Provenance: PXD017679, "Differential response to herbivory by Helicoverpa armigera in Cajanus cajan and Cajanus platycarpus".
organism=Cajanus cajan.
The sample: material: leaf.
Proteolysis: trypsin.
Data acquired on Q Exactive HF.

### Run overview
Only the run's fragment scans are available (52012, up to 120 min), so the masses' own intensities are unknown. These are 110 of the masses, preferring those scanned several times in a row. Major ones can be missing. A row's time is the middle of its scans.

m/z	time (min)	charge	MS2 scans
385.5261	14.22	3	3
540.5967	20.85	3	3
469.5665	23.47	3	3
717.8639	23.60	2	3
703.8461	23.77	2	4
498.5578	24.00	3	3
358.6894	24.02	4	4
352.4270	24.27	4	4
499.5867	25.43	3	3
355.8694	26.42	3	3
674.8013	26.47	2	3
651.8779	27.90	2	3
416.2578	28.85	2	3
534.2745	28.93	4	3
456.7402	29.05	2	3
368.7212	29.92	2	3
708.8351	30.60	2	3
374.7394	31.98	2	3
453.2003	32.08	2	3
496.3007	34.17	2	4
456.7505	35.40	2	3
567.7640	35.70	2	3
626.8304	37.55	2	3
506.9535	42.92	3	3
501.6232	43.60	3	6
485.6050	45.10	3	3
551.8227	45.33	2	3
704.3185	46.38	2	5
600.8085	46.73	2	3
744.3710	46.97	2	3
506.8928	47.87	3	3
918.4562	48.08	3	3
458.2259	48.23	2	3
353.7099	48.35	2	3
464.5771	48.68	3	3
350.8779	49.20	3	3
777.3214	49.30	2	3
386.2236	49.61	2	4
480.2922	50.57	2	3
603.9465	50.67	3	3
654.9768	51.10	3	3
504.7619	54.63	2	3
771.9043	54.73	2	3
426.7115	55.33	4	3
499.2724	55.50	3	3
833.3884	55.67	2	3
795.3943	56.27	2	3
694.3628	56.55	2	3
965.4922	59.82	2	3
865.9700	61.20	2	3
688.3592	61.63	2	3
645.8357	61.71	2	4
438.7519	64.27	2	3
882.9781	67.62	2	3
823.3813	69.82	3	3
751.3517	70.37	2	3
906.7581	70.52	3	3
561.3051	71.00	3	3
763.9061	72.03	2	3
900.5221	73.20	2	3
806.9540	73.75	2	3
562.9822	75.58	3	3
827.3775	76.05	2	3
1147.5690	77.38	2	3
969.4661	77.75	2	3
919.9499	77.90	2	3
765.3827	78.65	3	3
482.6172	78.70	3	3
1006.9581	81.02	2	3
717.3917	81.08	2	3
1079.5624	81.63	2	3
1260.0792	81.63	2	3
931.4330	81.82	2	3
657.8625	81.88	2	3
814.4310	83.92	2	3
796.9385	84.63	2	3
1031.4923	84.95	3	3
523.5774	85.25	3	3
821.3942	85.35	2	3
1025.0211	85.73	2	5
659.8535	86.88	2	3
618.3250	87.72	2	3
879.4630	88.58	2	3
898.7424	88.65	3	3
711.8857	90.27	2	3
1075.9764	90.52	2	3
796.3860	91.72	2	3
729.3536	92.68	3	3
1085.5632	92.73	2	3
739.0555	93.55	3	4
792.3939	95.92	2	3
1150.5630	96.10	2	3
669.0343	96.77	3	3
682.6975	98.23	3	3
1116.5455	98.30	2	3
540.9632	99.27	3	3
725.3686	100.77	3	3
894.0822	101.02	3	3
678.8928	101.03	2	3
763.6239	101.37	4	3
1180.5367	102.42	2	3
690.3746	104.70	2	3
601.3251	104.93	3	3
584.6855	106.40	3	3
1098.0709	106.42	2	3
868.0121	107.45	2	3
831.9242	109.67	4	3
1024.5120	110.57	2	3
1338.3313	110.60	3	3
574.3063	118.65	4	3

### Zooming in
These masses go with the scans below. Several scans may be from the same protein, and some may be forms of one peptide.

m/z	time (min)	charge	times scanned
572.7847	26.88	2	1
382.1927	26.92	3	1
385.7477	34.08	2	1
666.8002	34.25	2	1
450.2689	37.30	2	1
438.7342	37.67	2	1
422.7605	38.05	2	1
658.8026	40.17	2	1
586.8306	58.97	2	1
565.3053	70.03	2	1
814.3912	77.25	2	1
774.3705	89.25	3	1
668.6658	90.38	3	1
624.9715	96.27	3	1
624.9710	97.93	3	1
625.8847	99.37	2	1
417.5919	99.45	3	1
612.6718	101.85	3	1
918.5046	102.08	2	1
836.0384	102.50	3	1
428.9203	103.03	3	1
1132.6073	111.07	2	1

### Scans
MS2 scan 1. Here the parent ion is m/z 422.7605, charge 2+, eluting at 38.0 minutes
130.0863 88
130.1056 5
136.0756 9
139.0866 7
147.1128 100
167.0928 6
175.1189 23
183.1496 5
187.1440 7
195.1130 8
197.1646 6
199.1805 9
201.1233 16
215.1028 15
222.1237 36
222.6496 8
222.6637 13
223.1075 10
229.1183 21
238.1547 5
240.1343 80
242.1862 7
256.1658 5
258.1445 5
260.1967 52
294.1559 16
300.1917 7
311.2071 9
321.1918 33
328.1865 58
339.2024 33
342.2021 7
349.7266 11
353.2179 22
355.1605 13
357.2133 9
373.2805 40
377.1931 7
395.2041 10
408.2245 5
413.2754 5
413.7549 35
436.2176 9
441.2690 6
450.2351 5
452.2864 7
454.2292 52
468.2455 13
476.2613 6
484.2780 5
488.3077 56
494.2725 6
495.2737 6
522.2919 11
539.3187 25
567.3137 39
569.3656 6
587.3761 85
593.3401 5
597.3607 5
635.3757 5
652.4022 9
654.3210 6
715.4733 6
Assignments: y1 +K (147.11) | y2 +L (260.20) | y3 +L (373.28) | y4 +D (488.31) | y5 +V (587.38) | y6 +K (715.47) | b2 +EK (258.14) | b3 +V (357.21) | y1-NH3 (130.09) | y2-H2O (242.19) | y5-H2O (569.37) | y6-NH3^2 (349.73) | b2-H2O (240.13) | b3-H2O (339.20) | b4-H2O (454.23) | b5-H2O (567.31) | parent-H2O^2 (413.75) | int(DL-CO) (201.12) | int(VD) (215.10) | int(DL) (229.12) | int(VDL) (328.19) | int(DLL) (342.20) | int(VDLL) (441.27)
Peptide: EKVDLLK
Probability: 0.99

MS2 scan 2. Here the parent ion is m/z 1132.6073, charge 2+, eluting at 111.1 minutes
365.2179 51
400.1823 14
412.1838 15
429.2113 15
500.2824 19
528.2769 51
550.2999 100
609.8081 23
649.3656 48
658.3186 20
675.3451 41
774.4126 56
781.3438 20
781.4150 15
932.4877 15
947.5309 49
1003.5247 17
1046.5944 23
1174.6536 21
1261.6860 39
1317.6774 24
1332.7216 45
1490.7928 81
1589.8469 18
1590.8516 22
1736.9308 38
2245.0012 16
Assignments: y3 +FAK (365.22) | y5 +GQ (550.30) | y6 +V (649.37) | y9 +GQL (947.53) | y10 +V (1046.59) | y12 +GA (1174.65) | y13 +S (1261.69) | y14 +A (1332.72) | y16 +SA (1490.79) | y18 +FV (1736.93) | b4 (429.21) | b5 +V (528.28) | b6 +F (675.35) | b7 +V (774.41) | b9 +SA (932.49) | b10 +A (1003.52) | b13^2 +SGA (609.81) | b14 +V (1317.68) | b4-NH3 (412.18) | b6-NH3 (658.32) | a5 (500.28) | int(GENV) (400.18)
Peptide: KGENVFVSAASGAVGQLVGQFAK
Probability: 0.99

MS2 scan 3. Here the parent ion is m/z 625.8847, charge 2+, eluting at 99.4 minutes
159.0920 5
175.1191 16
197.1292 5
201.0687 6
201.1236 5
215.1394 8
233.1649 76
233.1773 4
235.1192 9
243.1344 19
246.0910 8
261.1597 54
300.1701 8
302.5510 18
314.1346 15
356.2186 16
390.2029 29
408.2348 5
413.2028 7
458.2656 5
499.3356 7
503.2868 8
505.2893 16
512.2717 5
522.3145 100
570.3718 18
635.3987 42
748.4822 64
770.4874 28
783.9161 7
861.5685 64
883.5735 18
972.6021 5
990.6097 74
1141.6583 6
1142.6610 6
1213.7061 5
Assignments: y1 +R (175.12) | y4 +PHI (522.31) | y5 +L (635.40) | y6 +L (748.48) | y7 +L (861.57) | y8 +E (990.61) | b2 +FL (261.16) | b3 +E (390.20) | b4 +L (503.29) | y3-NH3 (408.23) | y4-NH3 (505.29) | y8-H2O (972.60) | a2 (233.16) | int(LE-CO) (215.14) | int(PH) (235.12) | int(LE) (243.13) | int(LEL) (356.22)
Peptide: FLELLLPHIR
Probability: 0.99

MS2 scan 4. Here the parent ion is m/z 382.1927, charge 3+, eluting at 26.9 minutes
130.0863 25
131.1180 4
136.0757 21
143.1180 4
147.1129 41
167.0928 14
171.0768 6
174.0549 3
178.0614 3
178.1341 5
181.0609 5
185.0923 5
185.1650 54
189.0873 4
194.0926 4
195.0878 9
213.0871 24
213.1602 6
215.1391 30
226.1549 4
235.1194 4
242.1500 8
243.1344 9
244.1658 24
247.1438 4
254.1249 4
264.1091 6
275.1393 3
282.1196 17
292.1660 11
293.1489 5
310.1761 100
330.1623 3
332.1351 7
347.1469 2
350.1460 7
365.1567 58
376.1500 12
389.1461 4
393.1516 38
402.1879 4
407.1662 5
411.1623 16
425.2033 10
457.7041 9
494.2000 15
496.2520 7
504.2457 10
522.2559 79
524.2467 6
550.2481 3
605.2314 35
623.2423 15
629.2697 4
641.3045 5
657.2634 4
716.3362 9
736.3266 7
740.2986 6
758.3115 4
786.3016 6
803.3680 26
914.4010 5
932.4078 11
Assignments: y1 +K (147.11) | y2 +Y (310.18) | y3 +D (425.20) | y4 +P (522.26) | y5^2 +H (330.16) | y6 +G (716.34) | y7 +S (803.37) | y7^2 (402.19) | y8 +E (932.41) | b2 +VL (213.16) | y1-NH3 (130.09) | y2-H2O (292.17) | y2-NH3 (293.15) | y4-H2O (504.25) | y5-H2O (641.30) | y8-H2O (914.40) | y8-H2O^2 (457.70) | a2 (185.17) | int(GH-CO) (167.09) | int(PD-CO) (185.09) | int(GH) (195.09) | int(PD) (213.09) | int(LE-CO) (215.14) | int(HP) (235.12) | int(LE) (243.13) | int(SGH-H2O) (264.11) | int(SGH) (282.12) | int(HPD) (350.15) | int(PDY) (376.15) | int(GHPD) (407.17) | int(ESGH) (411.16) | imm Y (136.08)
Peptide: VLESGHPDYK
Probability: 0.99

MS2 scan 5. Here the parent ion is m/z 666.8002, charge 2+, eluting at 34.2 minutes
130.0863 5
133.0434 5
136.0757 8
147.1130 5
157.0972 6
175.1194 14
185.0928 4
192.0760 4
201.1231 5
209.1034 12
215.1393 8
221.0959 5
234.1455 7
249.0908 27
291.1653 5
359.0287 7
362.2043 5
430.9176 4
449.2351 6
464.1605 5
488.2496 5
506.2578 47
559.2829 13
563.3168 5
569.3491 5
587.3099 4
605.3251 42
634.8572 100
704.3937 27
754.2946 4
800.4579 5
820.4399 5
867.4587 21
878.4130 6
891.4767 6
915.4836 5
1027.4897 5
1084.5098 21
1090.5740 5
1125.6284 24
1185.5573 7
Assignments: y1 +K (147.11) | y2 +S (234.15) | y3 +G (291.17) | y4 +A (362.20) | y5 +S (449.24) | y6 +G (506.26) | y7 +V (605.33) | y8 +V (704.39) | y9 +Y (867.46) | y10 +C(+57.02) (1027.49) | y11 +G (1084.51) | y12 +T (1185.56) | b2 +M(+15.99)T (249.09) | y1-NH3 (130.09) | y6-H2O (488.25) | y7-H2O (587.31) | b2-CH4SO (185.09) | a2 (221.10) | int(VG) (157.10) | imm C(cam) (133.04) | imm Y (136.08)
Peptide: M(+15.99)TGC(+57.02)YVVGSAGSK
Probability: 0.99

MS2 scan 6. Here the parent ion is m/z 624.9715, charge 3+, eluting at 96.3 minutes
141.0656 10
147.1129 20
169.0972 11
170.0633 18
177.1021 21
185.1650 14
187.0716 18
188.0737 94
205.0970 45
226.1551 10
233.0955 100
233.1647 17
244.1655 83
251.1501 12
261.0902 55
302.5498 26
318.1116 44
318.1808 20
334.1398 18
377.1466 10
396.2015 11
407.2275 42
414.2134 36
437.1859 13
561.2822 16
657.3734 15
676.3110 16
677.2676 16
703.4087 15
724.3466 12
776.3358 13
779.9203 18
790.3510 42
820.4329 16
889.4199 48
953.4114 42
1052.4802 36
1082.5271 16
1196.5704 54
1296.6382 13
Assignments: y1 +K (147.11) | y2 +P (244.17) | y3 +Y (407.23) | y5 +HL (657.37) | y6 +Y (820.43) | y8 +DF (1082.53) | y9 +N (1196.57) | b2 +ME (261.09) | b3 +G (318.11) | y2-H2O (226.16) | a2 (233.10) | int(GFI) (318.18) | int(EGF) (334.14) | int(NDF) (377.15) | int(YHL) (414.21) | int(FYHL) (561.28)
Peptide: MEGFIVNDFYHLYPK
Probability: 0.99

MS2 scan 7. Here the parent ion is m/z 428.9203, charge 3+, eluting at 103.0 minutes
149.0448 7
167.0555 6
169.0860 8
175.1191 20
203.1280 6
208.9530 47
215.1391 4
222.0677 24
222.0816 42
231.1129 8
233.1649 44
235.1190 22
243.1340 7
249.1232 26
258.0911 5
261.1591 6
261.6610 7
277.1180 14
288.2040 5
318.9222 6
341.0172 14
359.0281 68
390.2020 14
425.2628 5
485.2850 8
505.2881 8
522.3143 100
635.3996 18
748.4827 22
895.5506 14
Assignments: y1 +R (175.12) | y2 +I (288.20) | y3 +H (425.26) | y4 +P (522.31) | y4^2 (261.66) | y5 +L (635.40) | y6 +L (748.48) | y7 +F (895.55) | b2 +FL (261.16) | b3 +E (390.20) | y4-NH3 (505.29) | a2 (233.16) | int(LE-CO) (215.14) | int(PH) (235.12) | int(LE) (243.13) | int(EF-CO) (249.12) | int(EF) (277.12)
Peptide: FLEFLLPHIR
Probability: 0.99

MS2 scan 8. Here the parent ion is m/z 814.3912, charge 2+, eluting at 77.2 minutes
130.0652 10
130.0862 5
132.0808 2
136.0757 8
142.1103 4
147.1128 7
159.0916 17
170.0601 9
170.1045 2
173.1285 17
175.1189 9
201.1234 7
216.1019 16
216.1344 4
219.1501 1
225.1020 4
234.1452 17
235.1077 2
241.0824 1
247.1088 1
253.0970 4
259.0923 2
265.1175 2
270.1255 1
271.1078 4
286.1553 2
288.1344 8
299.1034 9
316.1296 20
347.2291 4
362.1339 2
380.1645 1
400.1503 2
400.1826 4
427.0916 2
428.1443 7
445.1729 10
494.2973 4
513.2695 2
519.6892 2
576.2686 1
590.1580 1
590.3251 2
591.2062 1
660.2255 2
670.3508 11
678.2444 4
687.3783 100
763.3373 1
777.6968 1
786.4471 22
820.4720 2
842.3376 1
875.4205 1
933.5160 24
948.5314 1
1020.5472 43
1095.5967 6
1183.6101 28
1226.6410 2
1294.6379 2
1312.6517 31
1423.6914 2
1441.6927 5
Assignments: y1 +R (175.12) | y5 (590.33) | y6 +P (687.38) | y7 +V (786.45) | y8 +F (933.52) | y9 +S (1020.55) | y10 +Y (1183.61) | y11 +E (1312.65) | y12 +E (1441.69) | b2 +WE (316.13) | b3 +E (445.17) | b6 +YSF (842.34) | y6-NH3 (670.35) | y11-H2O (1294.64) | y12-H2O (1423.69) | a2 (288.13) | int(SF) (235.11) | int(EE-H2O) (241.08) | int(EE) (259.09) | int(PSSQ) (400.18) | int(PSSQI) (513.27) | imm Y (136.08) | imm W (159.09)
Peptide: WEEYSFVPSSQIR
Probability: 0.99

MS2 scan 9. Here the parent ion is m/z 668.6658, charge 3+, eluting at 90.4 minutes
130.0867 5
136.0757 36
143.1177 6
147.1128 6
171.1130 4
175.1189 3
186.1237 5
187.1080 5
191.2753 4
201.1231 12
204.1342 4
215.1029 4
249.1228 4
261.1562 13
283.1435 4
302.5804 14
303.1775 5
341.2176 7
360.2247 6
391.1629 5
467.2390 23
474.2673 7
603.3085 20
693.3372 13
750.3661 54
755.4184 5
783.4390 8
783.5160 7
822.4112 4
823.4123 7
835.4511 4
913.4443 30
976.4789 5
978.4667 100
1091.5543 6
Assignments: y1 +K (147.11) | y2 +G (204.13) | y3 +G (261.16) | y4 +V (360.22) | y5 +N (474.27) | y6 +E (603.31) | y8 +YF (913.44) | b3 +RYF (467.24) | b5 +PE (693.34) | b8 +GID (978.47) | b9 +I (1091.55) | y1-NH3 (130.09) | y2-H2O (186.12) | y2-NH3 (187.11) | int(GI-CO) (143.12) | int(GI) (171.11) | int(FEN) (391.16) | imm Y (136.08)
Peptide: RYFPEGIDIYFENVGGK
Probability: 0.99

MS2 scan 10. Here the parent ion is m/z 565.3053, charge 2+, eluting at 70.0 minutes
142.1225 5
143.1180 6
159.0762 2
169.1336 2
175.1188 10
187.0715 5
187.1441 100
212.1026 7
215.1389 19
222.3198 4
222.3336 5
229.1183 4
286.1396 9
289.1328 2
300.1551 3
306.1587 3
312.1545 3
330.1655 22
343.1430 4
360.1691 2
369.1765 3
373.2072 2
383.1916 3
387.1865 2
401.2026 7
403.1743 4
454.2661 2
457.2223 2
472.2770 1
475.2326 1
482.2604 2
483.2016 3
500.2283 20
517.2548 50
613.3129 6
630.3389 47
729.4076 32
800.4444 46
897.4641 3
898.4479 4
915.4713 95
Assignments: y1 +R (175.12) | y2 +M (306.16) | y4 +PN (517.25) | y5 +L (630.34) | y6 +V (729.41) | y7 +A (800.44) | y8 +D (915.47) | b2 +TL (215.14) | b3 +D (330.17) | b4 +A (401.20) | y2-NH3 (289.13) | y3-NH3 (403.17) | y4-NH3 (500.23) | y5-NH3 (613.31) | y8-H2O (897.46) | y8-NH3 (898.45) | b3-H2O (312.15) | b4-H2O (383.19) | b5-H2O (482.26) | a2 (187.14) | a4 (373.21) | int(DA-CO) (159.08) | int(DA) (187.07) | int(PN) (212.10) | int(LD) (229.12) | int(DAV) (286.14) | int(LDA) (300.16) | int(PNM) (343.14)
Peptide: TLDAVLPNMR
Probability: 0.99

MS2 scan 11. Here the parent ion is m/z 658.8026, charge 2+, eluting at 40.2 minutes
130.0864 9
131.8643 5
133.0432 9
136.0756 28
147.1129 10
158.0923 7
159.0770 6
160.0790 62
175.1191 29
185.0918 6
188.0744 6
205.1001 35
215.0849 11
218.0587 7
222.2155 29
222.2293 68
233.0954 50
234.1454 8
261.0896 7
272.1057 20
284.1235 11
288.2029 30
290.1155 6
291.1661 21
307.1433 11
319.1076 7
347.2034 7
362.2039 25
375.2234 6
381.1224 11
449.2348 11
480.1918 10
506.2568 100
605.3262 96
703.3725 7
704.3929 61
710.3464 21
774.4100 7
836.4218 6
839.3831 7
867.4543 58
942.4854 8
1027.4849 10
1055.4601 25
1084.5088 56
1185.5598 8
Against scan 5, the neutral mass is about 16.00 Da lighter. Recurring here: scan 5's y5, y6, y7, y8, y9, y10, y11 and y12. Shifted by that mass: scan 5's b2 to 233.10.
Assignments: y1 +K (147.11) | y2 +S (234.15) | y3 +G (291.17) | y4 +A (362.20) | y5 +S (449.23) | y6 +G (506.26) | y7 +V (605.33) | y8 +V (704.39) | y9 +Y (867.45) | y10 +C(+57.02) (1027.48) | y11 +G (1084.51) | y12 +T (1185.56) | b2 +MT (233.10) | b3 +G (290.12) | y1-NH3 (130.09) | b2-H2O (215.08) | b3-H2O (272.11) | a2 (205.10) | int(TG) (159.08) | int(GC(+57.02)) (218.06) | int(TGC(+57.02)) (319.11) | int(GC(+57.02)Y) (381.12) | int(GC(+57.02)YV) (480.19) | imm C(cam) (133.04) | imm Y (136.08)
Peptide: MTGC(+57.02)YVVGSAGSK
Probability: 0.99

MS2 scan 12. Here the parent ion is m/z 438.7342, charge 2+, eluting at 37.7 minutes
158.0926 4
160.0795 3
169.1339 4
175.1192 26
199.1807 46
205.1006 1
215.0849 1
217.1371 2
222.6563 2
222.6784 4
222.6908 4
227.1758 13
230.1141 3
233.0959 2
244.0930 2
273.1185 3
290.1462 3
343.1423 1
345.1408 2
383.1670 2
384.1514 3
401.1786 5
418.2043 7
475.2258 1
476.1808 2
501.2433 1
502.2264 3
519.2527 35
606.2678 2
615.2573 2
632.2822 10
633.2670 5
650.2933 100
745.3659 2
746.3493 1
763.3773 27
Assignments: y1 +R (175.12) | y2 +D (290.15) | y3 +Q (418.20) | y4 +T (519.25) | y5 +M (650.29) | y6 +L (763.38) | b2 +LL (227.18) | y1-NH3 (158.09) | y2-NH3 (273.12) | y3-NH3 (401.18) | y4-H2O (501.24) | y4-NH3 (502.23) | y5-H2O (632.28) | y5-NH3 (633.27) | y6-H2O (745.37) | y6-NH3 (746.35) | a2 (199.18) | int(MT-CO) (205.10) | int(MT-H2O) (215.08) | int(TQ) (230.11) | int(MT) (233.10) | int(QD) (244.09) | int(TQD) (345.14) | int(MTQD) (476.18)
Peptide: LLMTQDR
Probability: 0.99

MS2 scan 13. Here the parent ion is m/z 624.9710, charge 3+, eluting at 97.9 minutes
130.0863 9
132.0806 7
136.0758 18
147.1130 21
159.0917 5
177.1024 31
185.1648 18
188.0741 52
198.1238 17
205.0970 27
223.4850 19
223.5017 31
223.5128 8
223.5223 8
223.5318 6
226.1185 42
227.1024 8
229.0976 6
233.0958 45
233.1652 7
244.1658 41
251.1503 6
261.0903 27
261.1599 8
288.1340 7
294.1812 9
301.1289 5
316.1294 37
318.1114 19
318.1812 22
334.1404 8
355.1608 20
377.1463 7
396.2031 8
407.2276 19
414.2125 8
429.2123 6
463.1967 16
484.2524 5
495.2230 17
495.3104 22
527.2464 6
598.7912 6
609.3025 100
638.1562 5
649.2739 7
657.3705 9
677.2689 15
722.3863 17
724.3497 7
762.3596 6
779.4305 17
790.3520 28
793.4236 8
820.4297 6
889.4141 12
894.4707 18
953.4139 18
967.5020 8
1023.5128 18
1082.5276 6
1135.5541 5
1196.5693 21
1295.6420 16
Same precursor as scan 6, but 2 min later. Shared peaks include scan 6's b3, y1, y2, y3, y5, y6, y8 and y9.
Assignments: y1 +K (147.11) | y2 +P (244.17) | y3 +Y (407.23) | y5 +HL (657.37) | y6 +Y (820.43) | y7 +F (967.50) | y7^2 (484.25) | y8 +D (1082.53) | y9 +N (1196.57) | y9^2 (598.79) | y10 +V (1295.64) | b2 +ME (261.09) | b3 +G (318.11) | y1-NH3 (130.09) | a2 (233.10) | int(EGF-H2O) (316.13) | int(GFI) (318.18) | int(EGF) (334.14) | int(NDF) (377.15) | int(YHL) (414.21) | imm Y (136.08)
Peptide: MEGFIVNDFYHLYPK
Probability: 0.99

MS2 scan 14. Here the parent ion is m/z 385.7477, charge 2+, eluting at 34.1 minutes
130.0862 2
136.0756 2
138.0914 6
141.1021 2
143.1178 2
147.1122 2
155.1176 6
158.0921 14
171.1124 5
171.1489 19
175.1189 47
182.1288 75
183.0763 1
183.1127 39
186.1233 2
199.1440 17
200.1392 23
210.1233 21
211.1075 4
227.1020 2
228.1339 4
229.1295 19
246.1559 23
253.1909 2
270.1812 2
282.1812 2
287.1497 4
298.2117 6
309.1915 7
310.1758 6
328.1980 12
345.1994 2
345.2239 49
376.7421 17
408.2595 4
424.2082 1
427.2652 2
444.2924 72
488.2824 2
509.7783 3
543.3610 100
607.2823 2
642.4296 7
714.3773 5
Assignments: y1 +R (175.12) | y2 +A (246.16) | y3 +V (345.22) | y4 +V (444.29) | y5 +V (543.36) | y6 +V (642.43) | b2 +QV (228.13) | y1-NH3 (158.09) | y2-NH3 (229.13) | y3-NH3 (328.20) | y4-NH3 (427.27) | b2-H2O (210.12) | b2-NH3 (211.11) | b3-H2O (309.19) | b3-NH3 (310.18) | b4-H2O (408.26) | a2 (200.14) | parent-H2O^2 (376.74) | int(VA-CO) (143.12) | int(VA) (171.11) | int(VV-CO) (171.15) | int(VV) (199.14) | int(VVA) (270.18) | int(VVV) (298.21)
Peptide: QVVVVAR
Probability: 0.99

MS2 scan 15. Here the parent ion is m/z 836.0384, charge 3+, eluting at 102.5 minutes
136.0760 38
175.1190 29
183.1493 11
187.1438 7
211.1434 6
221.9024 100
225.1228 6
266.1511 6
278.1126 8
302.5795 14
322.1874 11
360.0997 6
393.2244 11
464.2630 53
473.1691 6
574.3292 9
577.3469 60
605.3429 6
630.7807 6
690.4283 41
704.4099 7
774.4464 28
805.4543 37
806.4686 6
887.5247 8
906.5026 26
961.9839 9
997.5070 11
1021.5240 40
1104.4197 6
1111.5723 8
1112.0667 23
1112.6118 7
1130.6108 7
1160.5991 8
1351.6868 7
Assignments: nothing assigned
Peptide: unknown

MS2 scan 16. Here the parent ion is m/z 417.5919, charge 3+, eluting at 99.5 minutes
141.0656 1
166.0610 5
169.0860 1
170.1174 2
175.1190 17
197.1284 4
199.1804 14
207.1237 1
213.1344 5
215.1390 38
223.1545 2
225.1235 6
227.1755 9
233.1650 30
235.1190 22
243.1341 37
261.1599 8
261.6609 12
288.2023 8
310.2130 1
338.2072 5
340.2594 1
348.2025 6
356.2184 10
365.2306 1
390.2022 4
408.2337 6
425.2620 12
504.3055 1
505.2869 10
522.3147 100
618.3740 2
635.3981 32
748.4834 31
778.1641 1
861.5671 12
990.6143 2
Same neutral mass as scan 3, at another charge and at about the same time. Recurring here: scan 3's b2, b3, y1, y4, y5, y6, y7 and y8.
Assignments: y1 +R (175.12) | y2 +I (288.20) | y3 +H (425.26) | y3^2 (213.13) | y4 +P (522.31) | y4^2 (261.66) | y5 +L (635.40) | y6 +L (748.48) | y7 +L (861.57) | y8 +E (990.61) | b2 +FL (261.16) | b3 +E (390.20) | y3-NH3 (408.23) | y4-H2O (504.31) | y4-NH3 (505.29) | y5-NH3 (618.37) | a2 (233.17) | int(LL-CO) (199.18) | int(PH-CO) (207.12) | int(LE-CO) (215.14) | int(LE-H2O) (225.12) | int(LL) (227.18) | int(PH) (235.12) | int(LE) (243.13) | int(LEL-H2O) (338.21) | int(LLL) (340.26) | int(LPH) (348.20) | int(LEL) (356.22)
Peptide: FLELLLPHIR
Probability: 0.99

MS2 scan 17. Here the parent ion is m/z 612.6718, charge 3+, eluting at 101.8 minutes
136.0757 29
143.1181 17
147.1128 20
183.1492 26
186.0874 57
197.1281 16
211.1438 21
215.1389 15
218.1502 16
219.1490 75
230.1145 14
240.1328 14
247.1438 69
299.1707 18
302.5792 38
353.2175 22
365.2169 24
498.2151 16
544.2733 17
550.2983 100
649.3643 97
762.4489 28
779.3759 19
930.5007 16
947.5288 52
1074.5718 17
Against scan 2, the neutral mass is about 428.21 Da lighter. The peaks in common include that scan's y3, y5, y6 and y9. Moved by the same mass: scan 2's b6 to 247.14 (b2 here).
Assignments: y1 +K (147.11) | y2 +A (218.15) | y3 +F (365.22) | y5 +GQ (550.30) | y6 +V (649.36) | y7 +L (762.45) | y9 +GQ (947.53) | b2 +VF (247.14) | y9-NH3 (930.50) | a2 (219.15) | int(GQ) (186.09) | int(SAA) (230.11) | int(GQL) (299.17)
Peptide: VFVSAASGAVGQLVGQFAK
Probability: 0.90

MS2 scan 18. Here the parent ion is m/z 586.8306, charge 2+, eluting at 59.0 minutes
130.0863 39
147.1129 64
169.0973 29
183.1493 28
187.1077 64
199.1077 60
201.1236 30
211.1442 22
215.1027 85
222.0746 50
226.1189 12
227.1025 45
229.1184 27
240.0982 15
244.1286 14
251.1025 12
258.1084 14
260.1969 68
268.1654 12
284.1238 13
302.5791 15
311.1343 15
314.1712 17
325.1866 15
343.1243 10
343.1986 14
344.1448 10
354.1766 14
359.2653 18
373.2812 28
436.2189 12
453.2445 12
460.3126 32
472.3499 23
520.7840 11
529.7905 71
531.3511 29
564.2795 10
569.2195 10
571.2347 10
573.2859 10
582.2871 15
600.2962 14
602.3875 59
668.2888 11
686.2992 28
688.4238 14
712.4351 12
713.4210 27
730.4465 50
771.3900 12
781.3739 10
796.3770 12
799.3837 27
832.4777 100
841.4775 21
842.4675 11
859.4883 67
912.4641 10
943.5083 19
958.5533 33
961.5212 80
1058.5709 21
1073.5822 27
Assignments: y1 +K (147.11) | y2 +L (260.20) | y3 +L (373.28) | y4 +V (472.35) | y6 +SE (688.42) | y8 +GS (832.48) | y9 +E (961.52) | y10 +P (1058.57) | y10^2 (529.79) | b2 +LP (211.14) | b8 (799.38) | b9 +L (912.46) | y1-NH3 (130.09) | y9-H2O (943.51) | y10-H2O^2 (520.78) | b8-H2O (781.37) | a2 (183.15) | a8 (771.39) | int(PEG) (284.12)
Peptide: LPEGSSEVLLK with an M+1 precursor
Probability: 0.90

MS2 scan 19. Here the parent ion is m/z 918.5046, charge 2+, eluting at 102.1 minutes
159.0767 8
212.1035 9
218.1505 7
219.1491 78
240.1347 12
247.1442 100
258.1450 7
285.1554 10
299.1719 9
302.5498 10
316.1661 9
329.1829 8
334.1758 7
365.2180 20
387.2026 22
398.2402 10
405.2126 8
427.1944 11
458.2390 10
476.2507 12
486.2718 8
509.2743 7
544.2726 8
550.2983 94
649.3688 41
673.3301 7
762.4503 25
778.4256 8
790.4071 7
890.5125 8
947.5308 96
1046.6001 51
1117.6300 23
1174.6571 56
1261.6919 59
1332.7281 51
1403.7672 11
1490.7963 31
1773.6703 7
Same neutral mass as scan 17, at another charge and at about the same time. The peaks in common include that scan's b2, y2, y3, y5, y6, y7 and y9.
Assignments: y2 +AK (218.15) | y3 +F (365.22) | y5 +GQ (550.30) | y6 +V (649.37) | y7 +L (762.45) | y8 +Q (890.51) | y9 +G (947.53) | y10 +V (1046.60) | y11 +A (1117.63) | y12 +G (1174.66) | y13 +S (1261.69) | y14 +A (1332.73) | y15 +A (1403.77) | y16 +S (1490.80) | b2 +VF (247.14) | b9 (790.41) | y4-NH3 (476.25) | b5-H2O (486.27) | a2 (219.15) | int(SA) (159.08) | int(VSA-H2O) (240.13) | int(VSA) (258.15) | int(VGQ) (285.16) | int(GQL) (299.17) | int(FVS-H2O) (316.17) | int(VSAA) (329.18) | int(FVS) (334.18) | int(VGQL) (398.24) | int(FVSA) (405.21)
Peptide: VFVSAASGAVGQLVGQFAK
Probability: 0.99

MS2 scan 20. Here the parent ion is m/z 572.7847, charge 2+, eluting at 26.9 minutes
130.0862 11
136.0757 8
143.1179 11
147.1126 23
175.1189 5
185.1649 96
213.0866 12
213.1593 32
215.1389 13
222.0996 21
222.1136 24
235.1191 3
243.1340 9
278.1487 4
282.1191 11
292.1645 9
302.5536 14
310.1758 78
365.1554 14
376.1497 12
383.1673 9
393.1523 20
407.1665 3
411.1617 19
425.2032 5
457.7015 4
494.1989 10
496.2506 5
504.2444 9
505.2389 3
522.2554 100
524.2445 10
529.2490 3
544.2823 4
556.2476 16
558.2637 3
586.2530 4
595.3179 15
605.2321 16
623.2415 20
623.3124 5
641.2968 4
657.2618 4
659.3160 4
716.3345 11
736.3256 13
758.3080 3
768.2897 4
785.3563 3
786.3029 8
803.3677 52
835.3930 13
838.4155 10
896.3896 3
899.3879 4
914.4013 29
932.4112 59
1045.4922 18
Same neutral mass as scan 4, at another charge and at about the same time. Shared peaks include scan 4's b2, y1, y2, y3, y4, y6, y7 and y8.
Assignments: y1 +K (147.11) | y2 +Y (310.18) | y3 +D (425.20) | y4 +P (522.26) | y5 +H (659.32) | y6 +G (716.33) | y7 +S (803.37) | y8 +E (932.41) | y9 +L (1045.49) | b2 +VL (213.16) | b6 (623.31) | b8 +PD (835.39) | y1-NH3 (130.09) | y2-H2O (292.16) | y4-H2O (504.24) | y7-H2O (785.36) | y8-H2O (914.40) | y8-H2O^2 (457.70) | a2 (185.16) | a6 (595.32) | int(PD) (213.09) | int(LE-CO) (215.14) | int(HP) (235.12) | int(LE) (243.13) | int(SGH) (282.12) | int(PDY) (376.15) | int(GHPD) (407.17) | int(ESGH) (411.16) | imm Y (136.08)
Peptide: VLESGHPDYK
Probability: 0.99

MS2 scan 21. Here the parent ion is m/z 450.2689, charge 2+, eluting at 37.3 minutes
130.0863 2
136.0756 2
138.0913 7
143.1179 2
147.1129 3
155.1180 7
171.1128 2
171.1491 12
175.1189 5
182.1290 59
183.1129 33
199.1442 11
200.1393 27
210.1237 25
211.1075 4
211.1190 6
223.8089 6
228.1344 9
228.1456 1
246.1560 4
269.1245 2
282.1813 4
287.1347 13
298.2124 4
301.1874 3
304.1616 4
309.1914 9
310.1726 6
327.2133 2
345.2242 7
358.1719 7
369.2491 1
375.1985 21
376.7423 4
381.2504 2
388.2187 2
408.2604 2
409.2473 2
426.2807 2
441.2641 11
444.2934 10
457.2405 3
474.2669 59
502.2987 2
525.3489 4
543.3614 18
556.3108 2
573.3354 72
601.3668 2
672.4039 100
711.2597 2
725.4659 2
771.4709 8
Compared with scan 14, the neutral mass is about 129.04 Da heavier. Shared peaks include scan 14's b2. Moved by the same mass: scan 14's y1 to 304.16 (y2 here), y2 to 375.20 (y3 here), y3 to 474.27 (y4 here), y4 to 573.34 (y5 here), y5 to 672.40 (y6 here).
Assignments: y2 +RE (304.16) | y3 +A (375.20) | y4 +V (474.27) | y5 +V (573.34) | y6 +V (672.40) | y7 +V (771.47) | b2 +QV (228.13) | b7^2 (376.74) | y2-NH3 (287.13) | y3-NH3 (358.17) | y4-NH3 (457.24) | y5-NH3 (556.31) | b2-H2O (210.12) | b2-NH3 (211.11) | b3-H2O (309.19) | b3-NH3 (310.17) | b4-H2O (408.26) | b4-NH3 (409.25) | a2 (200.14) | parent-H2O^2 (441.26) | int(VA-CO) (143.12) | int(VA) (171.11) | int(VV-CO) (171.15) | int(VV) (199.14) | int(AR) (228.15) | int(VVV) (298.21) | int(VAR) (327.21) | int(VVVA) (369.25) | int(VVAR) (426.28)
Peptide: QVVVVARE
Probability: 0.99

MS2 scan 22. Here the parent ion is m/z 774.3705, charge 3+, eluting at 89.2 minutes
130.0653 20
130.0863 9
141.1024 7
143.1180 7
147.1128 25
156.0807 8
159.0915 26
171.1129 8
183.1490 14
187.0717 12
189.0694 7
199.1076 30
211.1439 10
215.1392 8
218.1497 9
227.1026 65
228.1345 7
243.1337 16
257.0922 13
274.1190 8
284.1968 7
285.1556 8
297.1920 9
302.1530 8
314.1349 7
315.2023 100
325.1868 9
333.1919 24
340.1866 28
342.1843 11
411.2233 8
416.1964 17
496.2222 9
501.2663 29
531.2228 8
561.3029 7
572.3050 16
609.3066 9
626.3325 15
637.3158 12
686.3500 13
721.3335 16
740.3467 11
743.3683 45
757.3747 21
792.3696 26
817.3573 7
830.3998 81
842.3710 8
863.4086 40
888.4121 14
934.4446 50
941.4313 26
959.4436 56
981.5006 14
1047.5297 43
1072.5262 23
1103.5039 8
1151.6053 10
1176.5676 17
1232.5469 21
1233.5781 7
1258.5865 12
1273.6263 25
Assignments: nothing assigned
Peptide: unassigned
Seems to contain ions of: WSPELAAAC(+57.02)EVWK (2+), giving y1 (147.11) | b2 (274.12) | y2 (333.19) | y4 (561.30) | y5 (721.33) | y6 (792.37) | y7 (863.41) | y8 (934.44) | y9 (1047.53) | y10 (1176.57) | y11 (1273.63)

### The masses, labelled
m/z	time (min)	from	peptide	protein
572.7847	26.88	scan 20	VLESGHPDYK	NADP-dependent oxidoreductase P1 (A0A151RFT6)
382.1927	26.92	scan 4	VLESGHPDYK	NADP-dependent oxidoreductase P1 (A0A151RFT6)
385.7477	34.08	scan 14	QVVVVAR	NADP-dependent oxidoreductase P1 (A0A151RFT6)
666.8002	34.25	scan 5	M(+15.99)TGC(+57.02)YVVGSAGSK	NADP-dependent oxidoreductase P1 (A0A151RFT6)
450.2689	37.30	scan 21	QVVVVARE	NADP-dependent oxidoreductase P1 (A0A151RFT6)
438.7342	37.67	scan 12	LLMTQDR	NADP-dependent oxidoreductase P1 (A0A151RFT6)
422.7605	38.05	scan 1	EKVDLLK	NADP-dependent oxidoreductase P1 (A0A151RFT6)
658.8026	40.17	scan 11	MTGC(+57.02)YVVGSAGSK	NADP-dependent oxidoreductase P1 (A0A151RFT6)
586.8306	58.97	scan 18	LPEGSSEVLLK with an M+1 precursor	NADP-dependent oxidoreductase P1 (A0A151RFT6)
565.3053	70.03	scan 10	TLDAVLPNMR	NADP-dependent oxidoreductase P1 (A0A151RFT6)
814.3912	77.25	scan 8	WEEYSFVPSSQIR	NADP-dependent oxidoreductase P1 (A0A151RFT6)
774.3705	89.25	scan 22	unlabelled	-
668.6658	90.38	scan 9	RYFPEGIDIYFENVGGK	NADP-dependent oxidoreductase P1 (A0A151RFT6)
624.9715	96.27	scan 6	MEGFIVNDFYHLYPK	NADP-dependent oxidoreductase P1 (A0A151RFT6)
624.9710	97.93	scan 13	MEGFIVNDFYHLYPK	NADP-dependent oxidoreductase P1 (A0A151RFT6)
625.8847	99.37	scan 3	FLELLLPHIR	NADP-dependent oxidoreductase P1 (A0A151RFT6)
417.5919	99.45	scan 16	FLELLLPHIR	NADP-dependent oxidoreductase P1 (A0A151RFT6)
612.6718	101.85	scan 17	VFVSAASGAVGQLVGQFAK	NADP-dependent oxidoreductase P1 (A0A151RFT6)
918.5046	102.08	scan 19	VFVSAASGAVGQLVGQFAK	NADP-dependent oxidoreductase P1 (A0A151RFT6)
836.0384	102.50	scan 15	unlabelled	-
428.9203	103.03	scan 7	FLEFLLPHIR	a variant or close relative of NADP-dependent oxidoreductase P1 (A0A151RFT6)
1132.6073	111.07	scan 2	KGENVFVSAASGAVGQLVGQFAK	NADP-dependent oxidoreductase P1 (A0A151RFT6)

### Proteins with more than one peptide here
- Scans 1, 2, 3, 4, 5, 6, 7, 8, 9, 10, 11, 12, 13, 14, 16, 17, 18, 19, 20 and 21: 15 peptides of NADP-dependent oxidoreductase P1 (KK1_037410, A0A151RFT6) or of its close relatives.